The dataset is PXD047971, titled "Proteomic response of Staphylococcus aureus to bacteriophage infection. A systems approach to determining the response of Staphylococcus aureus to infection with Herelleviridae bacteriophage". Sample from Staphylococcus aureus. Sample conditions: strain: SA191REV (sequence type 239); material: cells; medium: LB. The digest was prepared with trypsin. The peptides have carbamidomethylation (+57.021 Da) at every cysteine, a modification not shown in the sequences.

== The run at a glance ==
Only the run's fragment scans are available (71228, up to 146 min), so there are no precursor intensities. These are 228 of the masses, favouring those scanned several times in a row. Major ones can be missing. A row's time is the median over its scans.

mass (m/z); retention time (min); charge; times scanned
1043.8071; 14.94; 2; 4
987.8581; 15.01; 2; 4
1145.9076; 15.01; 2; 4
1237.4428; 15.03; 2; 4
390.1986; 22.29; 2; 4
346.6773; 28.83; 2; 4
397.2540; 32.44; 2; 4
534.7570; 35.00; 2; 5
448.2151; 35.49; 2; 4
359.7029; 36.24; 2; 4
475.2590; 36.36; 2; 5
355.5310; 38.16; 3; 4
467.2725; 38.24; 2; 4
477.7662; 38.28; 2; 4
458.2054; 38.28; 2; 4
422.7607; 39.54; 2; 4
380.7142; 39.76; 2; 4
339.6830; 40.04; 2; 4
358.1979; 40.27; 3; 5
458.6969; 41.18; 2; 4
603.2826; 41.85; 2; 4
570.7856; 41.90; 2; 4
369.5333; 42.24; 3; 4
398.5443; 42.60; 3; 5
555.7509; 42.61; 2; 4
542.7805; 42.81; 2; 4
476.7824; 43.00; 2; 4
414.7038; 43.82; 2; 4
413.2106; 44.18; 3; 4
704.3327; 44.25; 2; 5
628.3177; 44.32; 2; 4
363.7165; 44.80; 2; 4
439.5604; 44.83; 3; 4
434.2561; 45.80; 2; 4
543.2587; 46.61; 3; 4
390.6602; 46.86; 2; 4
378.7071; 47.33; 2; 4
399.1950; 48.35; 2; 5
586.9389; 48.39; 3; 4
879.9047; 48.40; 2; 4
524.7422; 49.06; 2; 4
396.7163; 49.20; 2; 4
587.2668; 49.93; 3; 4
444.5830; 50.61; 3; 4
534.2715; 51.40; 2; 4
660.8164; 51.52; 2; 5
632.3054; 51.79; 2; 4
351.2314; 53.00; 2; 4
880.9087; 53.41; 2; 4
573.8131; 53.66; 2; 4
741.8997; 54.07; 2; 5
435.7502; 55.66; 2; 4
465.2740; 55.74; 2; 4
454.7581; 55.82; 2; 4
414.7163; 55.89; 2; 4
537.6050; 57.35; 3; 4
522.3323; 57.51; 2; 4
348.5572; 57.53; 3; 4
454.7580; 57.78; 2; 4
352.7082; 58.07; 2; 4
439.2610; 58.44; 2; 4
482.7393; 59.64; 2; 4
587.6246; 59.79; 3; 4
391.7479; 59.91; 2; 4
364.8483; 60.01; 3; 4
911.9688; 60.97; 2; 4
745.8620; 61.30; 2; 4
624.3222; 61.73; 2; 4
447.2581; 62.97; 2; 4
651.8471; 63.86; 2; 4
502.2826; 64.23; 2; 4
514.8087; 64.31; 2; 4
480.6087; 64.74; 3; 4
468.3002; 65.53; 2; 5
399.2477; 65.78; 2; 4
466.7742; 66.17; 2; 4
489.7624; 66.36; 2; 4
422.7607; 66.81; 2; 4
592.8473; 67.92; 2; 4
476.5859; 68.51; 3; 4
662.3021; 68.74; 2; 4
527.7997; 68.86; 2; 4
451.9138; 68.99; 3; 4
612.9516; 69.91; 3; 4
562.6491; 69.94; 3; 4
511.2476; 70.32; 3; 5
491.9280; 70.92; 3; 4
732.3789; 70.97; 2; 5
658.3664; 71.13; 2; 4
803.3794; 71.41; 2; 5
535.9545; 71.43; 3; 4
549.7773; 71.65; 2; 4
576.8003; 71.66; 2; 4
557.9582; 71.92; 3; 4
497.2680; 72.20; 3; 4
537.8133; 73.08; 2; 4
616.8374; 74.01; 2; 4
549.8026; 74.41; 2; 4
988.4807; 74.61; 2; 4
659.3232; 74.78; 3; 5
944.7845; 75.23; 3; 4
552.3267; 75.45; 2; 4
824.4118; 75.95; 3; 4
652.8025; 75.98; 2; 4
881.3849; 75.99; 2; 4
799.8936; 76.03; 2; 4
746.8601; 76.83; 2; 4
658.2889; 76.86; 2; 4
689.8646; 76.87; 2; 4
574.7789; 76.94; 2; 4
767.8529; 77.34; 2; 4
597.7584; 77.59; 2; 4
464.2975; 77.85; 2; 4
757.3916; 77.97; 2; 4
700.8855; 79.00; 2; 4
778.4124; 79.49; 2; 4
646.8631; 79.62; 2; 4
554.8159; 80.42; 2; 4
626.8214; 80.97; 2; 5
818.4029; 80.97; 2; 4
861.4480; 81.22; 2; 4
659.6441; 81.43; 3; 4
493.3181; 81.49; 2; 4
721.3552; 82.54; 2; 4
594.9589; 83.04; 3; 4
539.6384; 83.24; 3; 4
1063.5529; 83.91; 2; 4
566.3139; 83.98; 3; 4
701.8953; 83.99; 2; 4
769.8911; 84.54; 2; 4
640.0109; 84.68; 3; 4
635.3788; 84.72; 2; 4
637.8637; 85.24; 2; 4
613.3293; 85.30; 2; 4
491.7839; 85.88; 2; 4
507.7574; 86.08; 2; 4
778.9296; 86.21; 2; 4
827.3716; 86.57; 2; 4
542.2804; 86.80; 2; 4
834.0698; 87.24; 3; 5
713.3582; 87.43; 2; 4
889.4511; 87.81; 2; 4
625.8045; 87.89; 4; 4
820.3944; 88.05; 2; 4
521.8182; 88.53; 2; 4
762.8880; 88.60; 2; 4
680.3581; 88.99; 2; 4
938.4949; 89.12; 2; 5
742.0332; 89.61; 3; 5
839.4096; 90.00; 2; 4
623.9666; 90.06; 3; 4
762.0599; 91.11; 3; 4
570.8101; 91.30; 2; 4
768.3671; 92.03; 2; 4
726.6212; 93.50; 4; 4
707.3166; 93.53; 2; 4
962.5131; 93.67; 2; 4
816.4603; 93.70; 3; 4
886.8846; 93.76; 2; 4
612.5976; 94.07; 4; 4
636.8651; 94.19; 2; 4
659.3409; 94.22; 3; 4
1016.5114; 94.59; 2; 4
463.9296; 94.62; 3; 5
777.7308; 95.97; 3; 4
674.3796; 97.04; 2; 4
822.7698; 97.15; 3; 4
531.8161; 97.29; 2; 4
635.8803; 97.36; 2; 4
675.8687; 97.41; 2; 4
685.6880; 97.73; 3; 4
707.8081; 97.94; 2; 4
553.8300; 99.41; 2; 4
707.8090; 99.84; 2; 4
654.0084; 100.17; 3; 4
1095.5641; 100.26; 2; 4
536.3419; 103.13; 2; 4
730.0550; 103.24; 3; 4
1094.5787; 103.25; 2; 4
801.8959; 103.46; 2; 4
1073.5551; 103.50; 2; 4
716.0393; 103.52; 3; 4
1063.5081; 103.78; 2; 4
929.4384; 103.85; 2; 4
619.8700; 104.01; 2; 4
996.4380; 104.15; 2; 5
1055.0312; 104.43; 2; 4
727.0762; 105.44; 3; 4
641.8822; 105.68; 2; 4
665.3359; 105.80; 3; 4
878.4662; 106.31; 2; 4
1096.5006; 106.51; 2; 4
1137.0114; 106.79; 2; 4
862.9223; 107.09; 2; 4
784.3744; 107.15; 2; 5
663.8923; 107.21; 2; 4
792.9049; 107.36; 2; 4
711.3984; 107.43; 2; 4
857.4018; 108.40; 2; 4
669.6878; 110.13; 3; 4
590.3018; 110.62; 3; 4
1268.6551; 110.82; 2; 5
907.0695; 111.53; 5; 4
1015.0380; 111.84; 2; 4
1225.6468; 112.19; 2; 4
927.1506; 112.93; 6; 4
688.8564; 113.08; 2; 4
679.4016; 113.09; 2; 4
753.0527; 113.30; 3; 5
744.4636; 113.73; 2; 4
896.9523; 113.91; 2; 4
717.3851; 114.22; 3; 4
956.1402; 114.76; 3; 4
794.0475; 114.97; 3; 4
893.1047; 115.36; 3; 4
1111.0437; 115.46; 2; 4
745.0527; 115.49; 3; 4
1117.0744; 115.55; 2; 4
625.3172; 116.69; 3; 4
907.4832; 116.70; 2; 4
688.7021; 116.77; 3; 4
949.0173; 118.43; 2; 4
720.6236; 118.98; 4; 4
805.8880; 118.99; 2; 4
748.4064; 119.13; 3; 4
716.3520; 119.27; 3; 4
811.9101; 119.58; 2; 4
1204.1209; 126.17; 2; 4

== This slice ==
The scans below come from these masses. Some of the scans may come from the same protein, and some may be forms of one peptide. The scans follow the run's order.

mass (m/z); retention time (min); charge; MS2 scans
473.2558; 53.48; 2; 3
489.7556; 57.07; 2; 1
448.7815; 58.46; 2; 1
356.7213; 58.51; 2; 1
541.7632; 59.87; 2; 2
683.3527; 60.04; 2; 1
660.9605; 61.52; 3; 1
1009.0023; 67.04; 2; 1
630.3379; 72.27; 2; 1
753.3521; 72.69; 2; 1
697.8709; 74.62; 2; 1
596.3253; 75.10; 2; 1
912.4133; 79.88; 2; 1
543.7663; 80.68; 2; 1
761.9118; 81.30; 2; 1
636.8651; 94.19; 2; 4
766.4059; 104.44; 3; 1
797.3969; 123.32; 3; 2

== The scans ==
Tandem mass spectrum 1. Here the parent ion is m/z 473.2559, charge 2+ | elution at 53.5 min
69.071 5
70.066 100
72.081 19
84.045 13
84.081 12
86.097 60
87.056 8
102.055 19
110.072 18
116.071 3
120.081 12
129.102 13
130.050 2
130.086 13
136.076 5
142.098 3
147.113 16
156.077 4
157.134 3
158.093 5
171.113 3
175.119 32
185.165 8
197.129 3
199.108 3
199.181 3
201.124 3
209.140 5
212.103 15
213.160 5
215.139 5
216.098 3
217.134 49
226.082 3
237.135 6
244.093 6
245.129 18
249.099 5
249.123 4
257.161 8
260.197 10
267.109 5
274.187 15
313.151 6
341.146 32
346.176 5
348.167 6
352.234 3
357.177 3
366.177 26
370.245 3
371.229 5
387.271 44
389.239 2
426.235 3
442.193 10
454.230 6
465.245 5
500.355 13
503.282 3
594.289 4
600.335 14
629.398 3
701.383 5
Possible sequences:
1) PFTPNEIK - very high, 99%
Identified fragments:
70.07	imm(P)
84.05	imm(E-H2O)
84.08	imm(K-NH3)
86.10	imm(L/I)
87.06	imm(N)
102.06	imm(E)
120.08	imm(F)
129.10	y1-H2O
130.09	y1-NH3
147.11	y1
171.11	int(TP-CO)
199.11	int(TP)
212.10	int(PN)
216.10	int(NE-CO)
217.13	a2
226.08	int(NE-H2O)
244.09	int(NE)
245.13	b2
249.12	int(FT)
260.20	y2
313.15	int(TPN)
341.15	int(PNE)
346.18	b3
357.18	int(NEI)
371.23	y3-H2O
389.24	y3
442.19	int(TPNE)
454.23	int(PNEI)
503.28	y4
600.34	y5
701.38	y6

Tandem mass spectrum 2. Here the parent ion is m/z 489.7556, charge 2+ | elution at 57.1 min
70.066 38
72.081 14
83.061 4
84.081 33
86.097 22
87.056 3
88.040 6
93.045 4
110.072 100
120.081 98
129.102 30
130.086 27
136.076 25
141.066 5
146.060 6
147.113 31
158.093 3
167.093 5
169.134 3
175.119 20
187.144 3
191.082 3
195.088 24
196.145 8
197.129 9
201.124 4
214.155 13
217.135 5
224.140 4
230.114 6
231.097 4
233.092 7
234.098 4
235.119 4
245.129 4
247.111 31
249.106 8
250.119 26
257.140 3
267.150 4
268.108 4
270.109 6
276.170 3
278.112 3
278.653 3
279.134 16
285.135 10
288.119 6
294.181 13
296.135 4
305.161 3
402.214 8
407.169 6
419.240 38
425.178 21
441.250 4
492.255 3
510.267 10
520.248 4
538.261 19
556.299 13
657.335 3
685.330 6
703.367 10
Possible sequences:
1) HGTEIFFK - very high, 99%
Identified fragments:
84.08	imm(K-NH3)
86.10	imm(L/I)
110.07	imm(H)
120.08	imm(F)
129.10	y1-H2O
130.09	y1-NH3
147.11	y1
167.09	a2
195.09	b2
231.10	int(TE)
270.11	int(GTE-H2O)
276.17	y2-H2O
288.12	int(GTE)
294.18	y2
296.14	b3
407.17	b4-H2O
425.18	b4
441.25	y3
510.27	a5
520.25	b5-H2O
538.26	b5
657.34	a6
685.33	b6

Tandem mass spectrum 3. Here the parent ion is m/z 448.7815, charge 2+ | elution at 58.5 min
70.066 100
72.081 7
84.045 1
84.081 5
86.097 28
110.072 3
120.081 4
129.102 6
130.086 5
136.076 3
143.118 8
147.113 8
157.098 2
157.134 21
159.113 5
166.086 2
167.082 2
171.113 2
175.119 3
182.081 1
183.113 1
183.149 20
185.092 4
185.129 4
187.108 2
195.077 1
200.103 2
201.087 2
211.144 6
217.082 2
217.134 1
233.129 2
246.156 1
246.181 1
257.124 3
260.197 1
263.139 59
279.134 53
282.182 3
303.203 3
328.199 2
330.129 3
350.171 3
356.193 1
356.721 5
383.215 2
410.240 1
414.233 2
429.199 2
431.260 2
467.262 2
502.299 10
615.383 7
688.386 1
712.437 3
Possible sequences:
1) ALPLAQGVK - very high, 99%
Identified fragments:
70.07	imm(P)
72.08	imm(V)
84.05	imm(Q-NH3)
84.08	imm(K-NH3)
86.10	imm(L/I)
129.10	y1-H2O
130.09	y1-NH3
147.11	y1
157.10	int(GV)
157.13	a2
183.15	int(LP-CO)
185.13	b2
200.10	int(AQ)
211.14	int(LP)
246.18	y2
257.12	int(AQG)
282.18	b3
303.20	y3
356.19	int(AQGV)
356.72	y7 2+
410.24	int(PLAQ)
414.23	y4-NH3
431.26	y4
467.26	int(PLAQG)
502.30	y5
615.38	y6
712.44	y7

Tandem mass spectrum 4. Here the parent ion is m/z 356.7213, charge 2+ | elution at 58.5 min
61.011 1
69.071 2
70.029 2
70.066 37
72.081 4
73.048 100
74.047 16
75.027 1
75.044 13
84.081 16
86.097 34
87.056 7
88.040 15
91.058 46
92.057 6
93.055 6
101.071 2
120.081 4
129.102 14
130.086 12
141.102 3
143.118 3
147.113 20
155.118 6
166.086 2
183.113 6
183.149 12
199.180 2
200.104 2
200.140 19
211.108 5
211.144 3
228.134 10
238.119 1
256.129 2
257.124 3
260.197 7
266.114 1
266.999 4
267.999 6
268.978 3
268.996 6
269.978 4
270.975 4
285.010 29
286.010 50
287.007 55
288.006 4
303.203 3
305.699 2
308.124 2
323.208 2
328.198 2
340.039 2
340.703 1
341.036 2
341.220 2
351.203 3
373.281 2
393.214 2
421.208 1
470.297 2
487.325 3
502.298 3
Possible sequences: no peptide assigned

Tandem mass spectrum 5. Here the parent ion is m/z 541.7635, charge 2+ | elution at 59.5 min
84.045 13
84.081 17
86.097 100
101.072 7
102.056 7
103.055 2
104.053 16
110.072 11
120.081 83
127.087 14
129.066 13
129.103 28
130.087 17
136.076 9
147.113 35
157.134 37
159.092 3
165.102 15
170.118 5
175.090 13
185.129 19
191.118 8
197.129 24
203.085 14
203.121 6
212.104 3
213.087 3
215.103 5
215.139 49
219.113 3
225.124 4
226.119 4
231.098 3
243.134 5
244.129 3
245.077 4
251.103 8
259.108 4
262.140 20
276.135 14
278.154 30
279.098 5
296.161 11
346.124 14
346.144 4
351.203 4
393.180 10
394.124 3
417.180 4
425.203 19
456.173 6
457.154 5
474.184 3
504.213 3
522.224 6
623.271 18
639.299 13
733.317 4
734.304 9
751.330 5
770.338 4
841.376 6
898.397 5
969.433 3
Possible sequences:
1) LAFQTEDMK - very high, 99%
Identified fragments:
84.05	imm(E-H2O)
84.08	imm(K-NH3)
86.10	imm(L/I)
101.07	imm(Q)
102.06	imm(E)
104.05	imm(M)
120.08	imm(F)
129.10	y1-H2O
130.09	y1-NH3
147.11	y1
157.13	a2
185.13	b2
191.12	int(AF-CO)
213.09	int(TE-H2O)
219.11	int(AF)
231.10	int(TE)
245.08	int(ED)
276.14	int(FQ)
278.15	y2
346.12	int(TED)
393.18	y3
474.18	int(QTED)
504.21	y4-H2O
522.22	y4
623.27	y5
733.32	y6-H2O
734.30	y6-NH3
751.33	y6
898.40	y7
969.43	y8

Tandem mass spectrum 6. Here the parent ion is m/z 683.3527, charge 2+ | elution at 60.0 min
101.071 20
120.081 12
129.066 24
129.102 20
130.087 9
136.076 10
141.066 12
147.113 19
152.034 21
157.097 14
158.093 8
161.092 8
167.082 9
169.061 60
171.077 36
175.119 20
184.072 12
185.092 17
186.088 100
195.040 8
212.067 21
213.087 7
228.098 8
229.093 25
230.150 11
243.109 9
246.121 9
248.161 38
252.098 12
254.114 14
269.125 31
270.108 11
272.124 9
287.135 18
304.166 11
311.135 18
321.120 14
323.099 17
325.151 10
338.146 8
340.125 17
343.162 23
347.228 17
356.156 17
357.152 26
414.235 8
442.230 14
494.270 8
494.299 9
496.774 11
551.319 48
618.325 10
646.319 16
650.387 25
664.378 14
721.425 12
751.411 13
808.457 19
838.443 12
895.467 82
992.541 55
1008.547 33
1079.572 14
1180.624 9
Possible sequences:
1) GQTSPSSAVGFVTK - very high, 99%
Identified fragments:
101.07	imm(Q)
120.08	imm(F)
129.10	y1-H2O
130.09	y1-NH3
147.11	y1
157.10	int(VG)
158.09	a2
167.08	int(SP-H2O)
169.06	b2-NH3
185.09	int(SP)
186.09	b2
230.15	y2-H2O
248.16	y2
254.11	int(SPS-H2O)
269.13	b3-H2O
270.11	b3-NH3
272.12	int(SPS)
287.14	b3
304.17	int(VGF)
343.16	int(PSSA)
347.23	y3
356.16	b4-H2O
442.23	int(PSSAV)
494.30	y4
496.77	y10 2+
551.32	y5
650.39	y6
721.43	y7
808.46	y8
992.54	y10
1079.57	y11
1180.62	y12

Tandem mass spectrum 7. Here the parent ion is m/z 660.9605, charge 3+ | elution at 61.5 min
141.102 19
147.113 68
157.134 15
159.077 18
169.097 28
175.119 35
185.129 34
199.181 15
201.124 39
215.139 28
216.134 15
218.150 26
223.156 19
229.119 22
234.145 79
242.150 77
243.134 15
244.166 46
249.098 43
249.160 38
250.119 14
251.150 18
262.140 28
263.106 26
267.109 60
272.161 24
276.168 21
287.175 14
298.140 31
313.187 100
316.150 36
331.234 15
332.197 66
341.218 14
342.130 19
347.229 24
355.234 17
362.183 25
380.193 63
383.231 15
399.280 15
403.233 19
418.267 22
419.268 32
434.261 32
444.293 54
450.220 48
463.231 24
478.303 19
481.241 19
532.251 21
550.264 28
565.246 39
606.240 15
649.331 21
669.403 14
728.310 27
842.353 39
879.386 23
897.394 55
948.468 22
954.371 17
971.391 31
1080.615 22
Possible sequences:
1) EHLTSVDDIENYDSTDK - very high, 99%
Identified fragments:
147.11	y1
249.10	b2-H2O
262.14	y2
267.11	b2
362.18	b3-H2O
380.19	b3
450.22	y4
463.23	b4-H2O
481.24	b4
550.26	b5-H2O
565.25	y5
649.33	b6-H2O
728.31	y6
842.35	y7
879.39	b8-H2O
897.39	b8
954.37	y8-NH3
971.39	y8

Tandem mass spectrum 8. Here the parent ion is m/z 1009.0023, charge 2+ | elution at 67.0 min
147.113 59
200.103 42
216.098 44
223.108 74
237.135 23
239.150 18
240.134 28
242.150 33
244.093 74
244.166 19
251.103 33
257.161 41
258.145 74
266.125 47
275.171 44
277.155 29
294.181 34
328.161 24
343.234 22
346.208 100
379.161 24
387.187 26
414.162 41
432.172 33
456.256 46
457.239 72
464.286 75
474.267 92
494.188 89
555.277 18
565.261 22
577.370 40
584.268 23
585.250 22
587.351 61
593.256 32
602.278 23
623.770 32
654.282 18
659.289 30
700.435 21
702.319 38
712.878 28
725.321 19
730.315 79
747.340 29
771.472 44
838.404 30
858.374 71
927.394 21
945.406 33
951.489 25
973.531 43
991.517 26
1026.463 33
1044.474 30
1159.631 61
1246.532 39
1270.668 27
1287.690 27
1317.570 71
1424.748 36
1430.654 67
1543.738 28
Possible sequences:
1) SYQDVHQSVSDALIQAQK - very high, 99%
Identified fragments:
147.11	y1
200.10	int(QA)
216.10	int(QS)
223.11	a2
237.14	int(VH)
242.15	int(IQ)
244.09	int(QD)
251.10	b2
257.16	y2-H2O
258.15	y2-NH3
266.13	int(HQ)
275.17	y2
328.16	int(QAQ)
346.21	y3
379.16	b3
387.19	int(SDAL)
456.26	y4-H2O
457.24	y4-NH3
474.27	y4
494.19	b4
565.26	a5
587.35	y5
593.26	b5
623.77	b11 2+
659.29	b12 2+
700.44	y6
702.32	a6
712.88	y13 2+
730.32	b6
771.47	y7
858.37	b7
927.39	b8-H2O
945.41	b8
973.53	y9
1026.46	b9-H2O
1044.47	b9
1159.63	y11
1246.53	b11
1270.67	y12-NH3
1287.69	y12
1317.57	b12
1424.75	y13
1430.65	b13
1543.74	b14

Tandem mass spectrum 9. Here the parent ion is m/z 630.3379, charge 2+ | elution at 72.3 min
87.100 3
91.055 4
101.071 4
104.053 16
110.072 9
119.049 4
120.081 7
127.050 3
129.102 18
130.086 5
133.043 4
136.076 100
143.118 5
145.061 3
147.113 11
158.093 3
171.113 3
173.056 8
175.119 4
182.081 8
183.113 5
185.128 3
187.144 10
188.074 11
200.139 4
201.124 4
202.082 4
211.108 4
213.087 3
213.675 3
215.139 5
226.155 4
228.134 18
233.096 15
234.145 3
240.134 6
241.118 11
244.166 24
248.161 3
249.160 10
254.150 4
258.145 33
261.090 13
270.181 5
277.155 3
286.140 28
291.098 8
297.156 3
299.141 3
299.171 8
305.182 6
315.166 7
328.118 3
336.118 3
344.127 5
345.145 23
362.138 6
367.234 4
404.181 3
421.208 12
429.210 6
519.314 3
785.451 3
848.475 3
Possible sequences:
1) METLNSINIPK - very high, 99%
Identified fragments:
104.05	imm(M)
129.10	y1-H2O
130.09	y1-NH3
147.11	y1
226.16	y2-H2O
233.10	a2
244.17	y2
261.09	b2
344.13	b3-H2O
362.14	b3
785.45	y7

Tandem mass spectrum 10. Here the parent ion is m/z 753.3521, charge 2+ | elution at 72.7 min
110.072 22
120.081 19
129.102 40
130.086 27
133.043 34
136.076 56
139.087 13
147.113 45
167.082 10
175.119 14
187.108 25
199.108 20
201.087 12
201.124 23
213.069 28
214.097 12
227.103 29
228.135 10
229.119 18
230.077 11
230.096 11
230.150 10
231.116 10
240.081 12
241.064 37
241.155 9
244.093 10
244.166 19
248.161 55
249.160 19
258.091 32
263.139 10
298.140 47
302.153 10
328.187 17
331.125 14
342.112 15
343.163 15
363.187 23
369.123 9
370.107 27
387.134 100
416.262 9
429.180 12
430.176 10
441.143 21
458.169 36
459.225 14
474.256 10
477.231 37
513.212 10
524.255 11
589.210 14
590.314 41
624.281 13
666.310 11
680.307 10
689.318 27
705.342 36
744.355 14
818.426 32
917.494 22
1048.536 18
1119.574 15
Possible sequences:
1) CPEAMVIDINDTK - very high, 99%
Identified fragments:
129.10	y1-H2O
130.09	y1-NH3
133.04	a1
147.11	y1
199.11	int(PE-CO)
201.09	int(EA)
201.12	int(ID-CO)
227.10	int(PE)
228.14	int(IN)
229.12	int(ID)
230.08	int(ND)
230.10	a2
230.15	y2-H2O
231.12	int(MV)
240.08	b2-H2O
248.16	y2
258.09	b2
298.14	int(PEA)
302.15	int(AMV)
328.19	int(VID)
331.13	int(NDT)
343.16	int(DIN)
363.19	y3
369.12	b3-H2O
387.13	b3
429.18	int(PEAM)
430.18	a4
458.17	b4
459.23	int(MVID)
477.23	y4
589.21	b5
590.31	y5
705.34	y6
744.36	precursor-H2O 2+
818.43	y7
917.49	y8
1048.54	y9
1119.57	y10

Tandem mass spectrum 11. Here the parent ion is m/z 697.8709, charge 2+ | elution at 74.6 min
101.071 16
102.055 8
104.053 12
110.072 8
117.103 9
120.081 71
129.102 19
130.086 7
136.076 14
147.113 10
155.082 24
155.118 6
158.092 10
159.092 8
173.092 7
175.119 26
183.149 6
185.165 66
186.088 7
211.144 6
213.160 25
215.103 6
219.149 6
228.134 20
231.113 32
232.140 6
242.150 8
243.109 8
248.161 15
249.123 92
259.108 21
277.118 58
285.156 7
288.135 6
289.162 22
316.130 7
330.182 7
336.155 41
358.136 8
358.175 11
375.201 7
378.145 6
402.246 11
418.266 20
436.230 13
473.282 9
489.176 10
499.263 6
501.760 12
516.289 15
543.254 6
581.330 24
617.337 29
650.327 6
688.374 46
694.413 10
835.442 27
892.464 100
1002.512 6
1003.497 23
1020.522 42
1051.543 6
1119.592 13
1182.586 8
Possible sequences:
1) IVMDNQIYGLTK - high, 95%
Identified fragments:
101.07	imm(Q)
104.05	imm(M)
129.10	y1-H2O
130.09	y1-NH3
136.08	imm(Y)
147.11	y1
185.17	a2
213.16	b2
248.16	y2
418.27	y4
581.33	y5
694.41	y6
1051.54	y9
1182.59	y10

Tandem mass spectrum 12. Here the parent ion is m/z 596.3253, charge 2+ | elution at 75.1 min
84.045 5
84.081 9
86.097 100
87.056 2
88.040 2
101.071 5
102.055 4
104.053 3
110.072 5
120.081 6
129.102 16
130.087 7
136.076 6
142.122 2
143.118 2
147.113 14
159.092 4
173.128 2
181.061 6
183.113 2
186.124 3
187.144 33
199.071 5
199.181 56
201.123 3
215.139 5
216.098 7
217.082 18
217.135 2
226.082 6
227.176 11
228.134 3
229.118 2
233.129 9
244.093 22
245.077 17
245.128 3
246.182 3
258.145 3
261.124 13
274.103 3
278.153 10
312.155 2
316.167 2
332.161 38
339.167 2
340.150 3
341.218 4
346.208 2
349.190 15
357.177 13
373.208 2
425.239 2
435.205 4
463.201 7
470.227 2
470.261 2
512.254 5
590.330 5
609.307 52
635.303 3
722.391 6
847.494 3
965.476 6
Possible sequences:
1) LINEIPYAMK - very high, 99%
Identified fragments:
84.05	imm(E-H2O)
84.08	imm(K-NH3)
86.10	imm(L/I)
87.06	imm(N)
102.06	imm(E)
104.05	imm(M)
129.10	y1-H2O
130.09	y1-NH3
136.08	imm(Y)
147.11	y1
199.18	a2
216.10	int(NE-CO)
226.08	int(NE-H2O)
227.18	b2
228.13	int(IN)
244.09	int(NE)
261.12	y2-NH3
278.15	y2
332.16	y3-NH3
339.17	int(INE-H2O)
341.22	b3
349.19	y3
357.18	int(INE)
463.20	int(PYAM)
470.26	b4
512.25	y4
609.31	y5
722.39	y6
965.48	y8

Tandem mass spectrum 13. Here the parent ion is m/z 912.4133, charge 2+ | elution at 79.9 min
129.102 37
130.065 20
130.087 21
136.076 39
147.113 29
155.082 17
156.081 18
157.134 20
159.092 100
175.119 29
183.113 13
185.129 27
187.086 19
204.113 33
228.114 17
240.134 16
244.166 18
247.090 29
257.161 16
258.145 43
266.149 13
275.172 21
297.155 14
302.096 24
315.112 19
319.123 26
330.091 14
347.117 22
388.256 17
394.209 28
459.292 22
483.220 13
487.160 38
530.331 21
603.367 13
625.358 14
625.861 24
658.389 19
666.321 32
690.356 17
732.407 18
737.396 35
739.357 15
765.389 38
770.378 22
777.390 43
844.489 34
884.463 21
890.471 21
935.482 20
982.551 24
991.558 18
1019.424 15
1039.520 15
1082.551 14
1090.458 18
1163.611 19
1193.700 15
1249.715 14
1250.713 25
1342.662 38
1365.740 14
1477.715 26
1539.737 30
Possible sequences:
1) WCPGCGDFSVQAAIQK - very high, 99%
Identified fragments:
129.10	y1-H2O
130.09	y1-NH3
147.11	y1
159.09	imm(W)
257.16	y2-H2O
258.15	y2-NH3
275.17	y2
315.11	int(CPG)
319.12	a2
347.12	b2
388.26	y3
459.29	y4
487.16	int(PGCGD)
530.33	y5
658.39	y6
739.36	y14 2+
844.49	y8
991.56	y9
1163.61	y11
1477.72	y14

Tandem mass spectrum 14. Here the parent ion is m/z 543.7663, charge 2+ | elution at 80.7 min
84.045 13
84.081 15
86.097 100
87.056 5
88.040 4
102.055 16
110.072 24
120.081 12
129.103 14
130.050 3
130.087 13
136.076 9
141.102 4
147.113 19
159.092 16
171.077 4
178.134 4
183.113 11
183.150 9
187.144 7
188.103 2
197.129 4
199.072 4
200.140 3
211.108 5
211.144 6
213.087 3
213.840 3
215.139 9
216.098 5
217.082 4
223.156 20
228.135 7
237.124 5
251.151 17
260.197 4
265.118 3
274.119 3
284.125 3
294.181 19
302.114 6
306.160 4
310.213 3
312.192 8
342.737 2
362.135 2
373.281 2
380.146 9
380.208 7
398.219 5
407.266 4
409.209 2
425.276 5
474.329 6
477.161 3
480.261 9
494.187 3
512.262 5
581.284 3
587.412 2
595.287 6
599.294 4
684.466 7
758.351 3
Possible sequences:
1) INTYDWFK - very high, 99%
Identified fragments:
84.08	imm(K-NH3)
86.10	imm(L/I)
87.06	imm(N)
88.04	imm(D)
120.08	imm(F)
129.10	y1-H2O
130.09	y1-NH3
136.08	imm(Y)
147.11	y1
159.09	imm(W)
188.10	int(NT-CO)
200.14	a2
211.11	b2-NH3
216.10	int(NT)
228.14	b2
237.12	int(TY-CO)
265.12	int(TY)
274.12	int(DW-CO)
294.18	y2
302.11	int(DW)
362.14	int(TYD-H2O)
380.15	int(TYD)
480.26	y3
494.19	int(NTYD)
595.29	y4
758.35	y5
Probable second peptide in the scan: HIFNSETDPITLIK (3+, m/z 543.29): b2 251.15, y2 260.20, y3 373.28, b3 398.22, y4 474.33, b4 512.26, y5 587.41, b5 599.29, y6 684.47

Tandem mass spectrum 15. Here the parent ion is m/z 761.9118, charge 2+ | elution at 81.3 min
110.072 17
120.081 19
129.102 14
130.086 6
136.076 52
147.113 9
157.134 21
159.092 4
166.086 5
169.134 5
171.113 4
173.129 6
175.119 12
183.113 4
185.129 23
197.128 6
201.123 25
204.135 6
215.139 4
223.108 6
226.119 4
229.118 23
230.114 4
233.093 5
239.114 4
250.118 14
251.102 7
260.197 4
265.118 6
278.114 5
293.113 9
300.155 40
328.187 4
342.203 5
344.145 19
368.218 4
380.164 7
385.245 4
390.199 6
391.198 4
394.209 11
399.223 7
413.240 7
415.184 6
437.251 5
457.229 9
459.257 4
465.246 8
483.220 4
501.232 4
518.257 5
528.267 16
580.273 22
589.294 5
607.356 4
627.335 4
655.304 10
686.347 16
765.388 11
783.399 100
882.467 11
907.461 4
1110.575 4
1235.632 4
Possible sequences:
1) ALDIDIVPPAQADGK - low, 50%
2) AIDIDIVPPAQADGK - low, 50%
Leucine and isoleucine cannot be told apart here.
Identified fragments for the leading candidate:
129.10	y1-H2O
130.09	y1-NH3
147.11	y1
157.13	a2
169.13	int(VP-CO)
185.13	b2
197.13	int(VP)
201.12	int(LD-CO)
204.14	y2
229.12	int(LD)
300.16	b3
328.19	int(DIV)
342.20	int(LDI)
344.15	int(DID)
385.25	a4
390.20	y4
394.21	int(PPAQ)
413.24	b4
457.23	int(LDID)
465.25	int(PPAQA)
483.22	int(PAQAD)
501.23	y5-NH3
518.26	y5
528.27	b5
580.27	int(PPAQAD)
589.29	y6
686.35	y7
765.39	y8-H2O
783.40	y8
882.47	y9
1110.58	y11

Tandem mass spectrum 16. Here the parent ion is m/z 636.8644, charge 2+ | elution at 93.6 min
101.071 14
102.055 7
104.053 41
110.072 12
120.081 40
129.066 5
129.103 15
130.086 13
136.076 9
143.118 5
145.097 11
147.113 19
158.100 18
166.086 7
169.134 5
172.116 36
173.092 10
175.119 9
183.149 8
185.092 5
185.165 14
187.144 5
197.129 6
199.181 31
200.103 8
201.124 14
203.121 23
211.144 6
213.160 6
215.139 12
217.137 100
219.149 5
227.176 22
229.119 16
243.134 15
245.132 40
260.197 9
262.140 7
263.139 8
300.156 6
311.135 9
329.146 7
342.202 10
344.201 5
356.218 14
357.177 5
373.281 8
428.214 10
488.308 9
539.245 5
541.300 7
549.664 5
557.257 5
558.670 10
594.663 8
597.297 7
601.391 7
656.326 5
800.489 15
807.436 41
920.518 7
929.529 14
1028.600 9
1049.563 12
Possible sequences:
1) MLVEAQLDLLK - very high, 99%
Identified fragments:
101.07	imm(Q)
102.06	imm(E)
104.05	imm(M)
129.10	y1-H2O
130.09	y1-NH3
147.11	y1
217.14	a2
245.13	b2
260.20	y2
300.16	int(VEA)
311.14	int(EAQ-H2O)
329.15	int(EAQ)
342.20	int(LVE)
344.20	b3
357.18	int(QLD)
373.28	y3
428.21	int(VEAQ)
488.31	y4
601.39	y5
800.49	y7
929.53	y8
1028.60	y9

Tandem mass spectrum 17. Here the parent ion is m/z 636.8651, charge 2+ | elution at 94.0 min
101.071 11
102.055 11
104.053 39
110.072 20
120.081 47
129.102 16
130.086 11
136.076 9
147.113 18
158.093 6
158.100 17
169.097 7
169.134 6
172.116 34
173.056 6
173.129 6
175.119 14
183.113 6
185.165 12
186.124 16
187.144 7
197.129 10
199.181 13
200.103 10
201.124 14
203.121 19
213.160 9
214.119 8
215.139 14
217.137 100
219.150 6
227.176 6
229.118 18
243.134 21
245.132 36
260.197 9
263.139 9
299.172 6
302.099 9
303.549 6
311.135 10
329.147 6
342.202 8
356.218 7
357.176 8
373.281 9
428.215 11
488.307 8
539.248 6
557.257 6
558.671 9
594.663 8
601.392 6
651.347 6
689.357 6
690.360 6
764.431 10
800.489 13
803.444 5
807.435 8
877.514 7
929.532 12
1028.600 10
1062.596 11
Same precursor as scan 16 and at about the same time. Recurring here: scan 16's y1, y2, y3, y4, y5, y7, y8 and y9.
Possible sequences:
1) MLVEAQLDLLK - very high, 99%
Identified fragments:
101.07	imm(Q)
102.06	imm(E)
104.05	imm(M)
129.10	y1-H2O
130.09	y1-NH3
147.11	y1
217.14	a2
245.13	b2
260.20	y2
311.14	int(EAQ-H2O)
329.15	int(EAQ)
342.20	int(LVE)
357.18	int(QLD)
373.28	y3
428.22	int(VEAQ)
488.31	y4
601.39	y5
800.49	y7
929.53	y8
1028.60	y9

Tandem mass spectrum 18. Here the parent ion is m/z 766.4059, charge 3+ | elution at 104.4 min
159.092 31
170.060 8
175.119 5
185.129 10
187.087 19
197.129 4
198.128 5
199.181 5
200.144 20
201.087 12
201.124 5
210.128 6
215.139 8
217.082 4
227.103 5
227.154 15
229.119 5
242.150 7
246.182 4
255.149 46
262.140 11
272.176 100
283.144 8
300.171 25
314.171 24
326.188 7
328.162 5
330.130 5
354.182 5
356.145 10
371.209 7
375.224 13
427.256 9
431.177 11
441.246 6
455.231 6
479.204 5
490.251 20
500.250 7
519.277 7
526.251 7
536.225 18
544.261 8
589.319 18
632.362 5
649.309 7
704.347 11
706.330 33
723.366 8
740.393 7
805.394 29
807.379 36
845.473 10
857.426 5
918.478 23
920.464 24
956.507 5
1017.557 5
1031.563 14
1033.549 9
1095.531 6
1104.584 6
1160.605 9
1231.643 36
Possible sequences:
1) AAANIGLEPEQVAIITGIGCSGR - very high, 99%
Identified fragments:
175.12	y1
328.16	b4
441.25	b5
479.20	y4
536.23	y5
649.31	y6
706.33	y7
723.37	b8-NH3
740.39	b8
807.38	y8
920.46	y9
1033.55	y10
1104.58	y11

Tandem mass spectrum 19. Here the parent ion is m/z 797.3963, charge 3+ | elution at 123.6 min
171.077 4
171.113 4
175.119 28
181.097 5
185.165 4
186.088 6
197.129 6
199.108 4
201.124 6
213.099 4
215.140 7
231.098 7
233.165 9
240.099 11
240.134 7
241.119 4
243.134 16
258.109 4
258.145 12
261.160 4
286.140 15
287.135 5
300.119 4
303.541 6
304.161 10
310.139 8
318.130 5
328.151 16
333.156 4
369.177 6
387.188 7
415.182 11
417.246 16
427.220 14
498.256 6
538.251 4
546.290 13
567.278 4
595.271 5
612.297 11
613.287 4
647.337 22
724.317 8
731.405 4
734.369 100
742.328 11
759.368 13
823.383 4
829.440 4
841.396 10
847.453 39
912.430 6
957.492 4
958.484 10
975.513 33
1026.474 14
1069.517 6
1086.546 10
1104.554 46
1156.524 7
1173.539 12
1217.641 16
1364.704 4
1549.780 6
Possible sequences:
1) N[Deamidated]GLEPTEVANFLEQLSTEIER - very high, 98%
Identified fragments:
171.11	int(GL)
175.12	y1
181.10	int(PT-H2O)
186.09	int(AN)
199.11	int(PT)
201.12	int(LS)
215.14	int(LE-CO)
231.10	int(TE)
233.17	int(FL-CO)
240.10	int(EQ-H2O)
243.13	int(LE)
258.11	int(EQ)
258.15	a3
261.16	int(FL)
286.14	b3
287.14	y2-NH3
300.12	int(STE-H2O)
304.16	y2
310.14	int(EPT-H2O)
318.13	int(STE)
328.15	int(EPT)
333.16	int(ANF)
387.19	a4
415.18	b4
417.25	y3
427.22	int(PTEV)
498.26	int(PTEVA)
546.29	y4
595.27	b6-H2O
612.30	int(PTEVAN)
613.29	b6
647.34	y5
724.32	b7-H2O
734.37	y6
742.33	b7
823.38	b8-H2O
829.44	y7-H2O
841.40	b8
847.45	y7
912.43	b9
957.49	y8-H2O
958.48	y8-NH3
975.51	y8
1026.47	b10
1086.55	y9-H2O
1104.55	y9
1156.52	b11-NH3
1173.54	b11
1217.64	y10
1364.70	y11
1549.78	y13

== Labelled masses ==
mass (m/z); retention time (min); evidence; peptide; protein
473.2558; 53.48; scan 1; PFTPNEIK; Cell division protein DivIVA (A0A5S9I3V9)
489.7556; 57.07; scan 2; HGTEIFFK; nnrD
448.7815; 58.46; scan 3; ALPLAQGVK; porB
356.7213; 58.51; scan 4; no label; -
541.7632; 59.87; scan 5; LAFQTEDMK; Cell division protein DivIVA (A0A5S9I3V9)
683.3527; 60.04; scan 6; GQTSPSSAVGFVTK; porB
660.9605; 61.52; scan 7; EHLTSVDDIENYDSTDK; porB
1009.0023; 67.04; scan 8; SYQDVHQSVSDALIQAQK; Cell division protein DivIVA (A0A5S9I3V9)
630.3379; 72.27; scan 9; METLNSINIPK; nnrD
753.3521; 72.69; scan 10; CPEAMVIDINDTK; nnrD
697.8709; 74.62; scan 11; IVMDNQIYGLTK; porB
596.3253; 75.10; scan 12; LINEIPYAMK; nnrD
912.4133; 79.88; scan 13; WCPGCGDFSVQAAIQK; porB
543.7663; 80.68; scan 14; INTYDWFK; porB
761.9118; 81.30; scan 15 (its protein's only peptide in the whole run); ALDIDIVPPAQADGK (I or L uncertain); SAV0828 (rests on one peptide)
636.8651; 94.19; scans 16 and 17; MLVEAQLDLLK; Cell division protein DivIVA (A0A5S9I3V9)
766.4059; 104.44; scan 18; AAANIGLEPEQVAIITGIGCSGR; porB
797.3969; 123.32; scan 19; N[Deamidated]GLEPTEVANFLEQLSTEIER; Cell division protein DivIVA (A0A5S9I3V9)

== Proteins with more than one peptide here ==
- Scans 1, 5, 8, 16, 17 and 19: 5 peptides of Cell division protein DivIVA (TMSFP482_10780, A0A5S9I3V9). These scans cover residues 2-9, 18-38, 59-76, 114-122 and 134-144 of its 205 residues.
- Scans 2, 9, 10 and 12: 4 peptides of ADP-dependent (S)-NAD(P)H-hydrate dehydratase (nnrD, A0A0D1GYV5). These scans cover residues 1-11, 68-80, 184-191 and 257-266 of its 270 residues.
- Scans 3, 6, 7, 11, 13, 14 and 18: 7 peptides of 2-oxoglutarate oxidoreductase, beta subunit (porB, A0A0Y9UM48). These scans cover residues 15-53, 70-78, 116-141 and 205-229 of its 288 residues.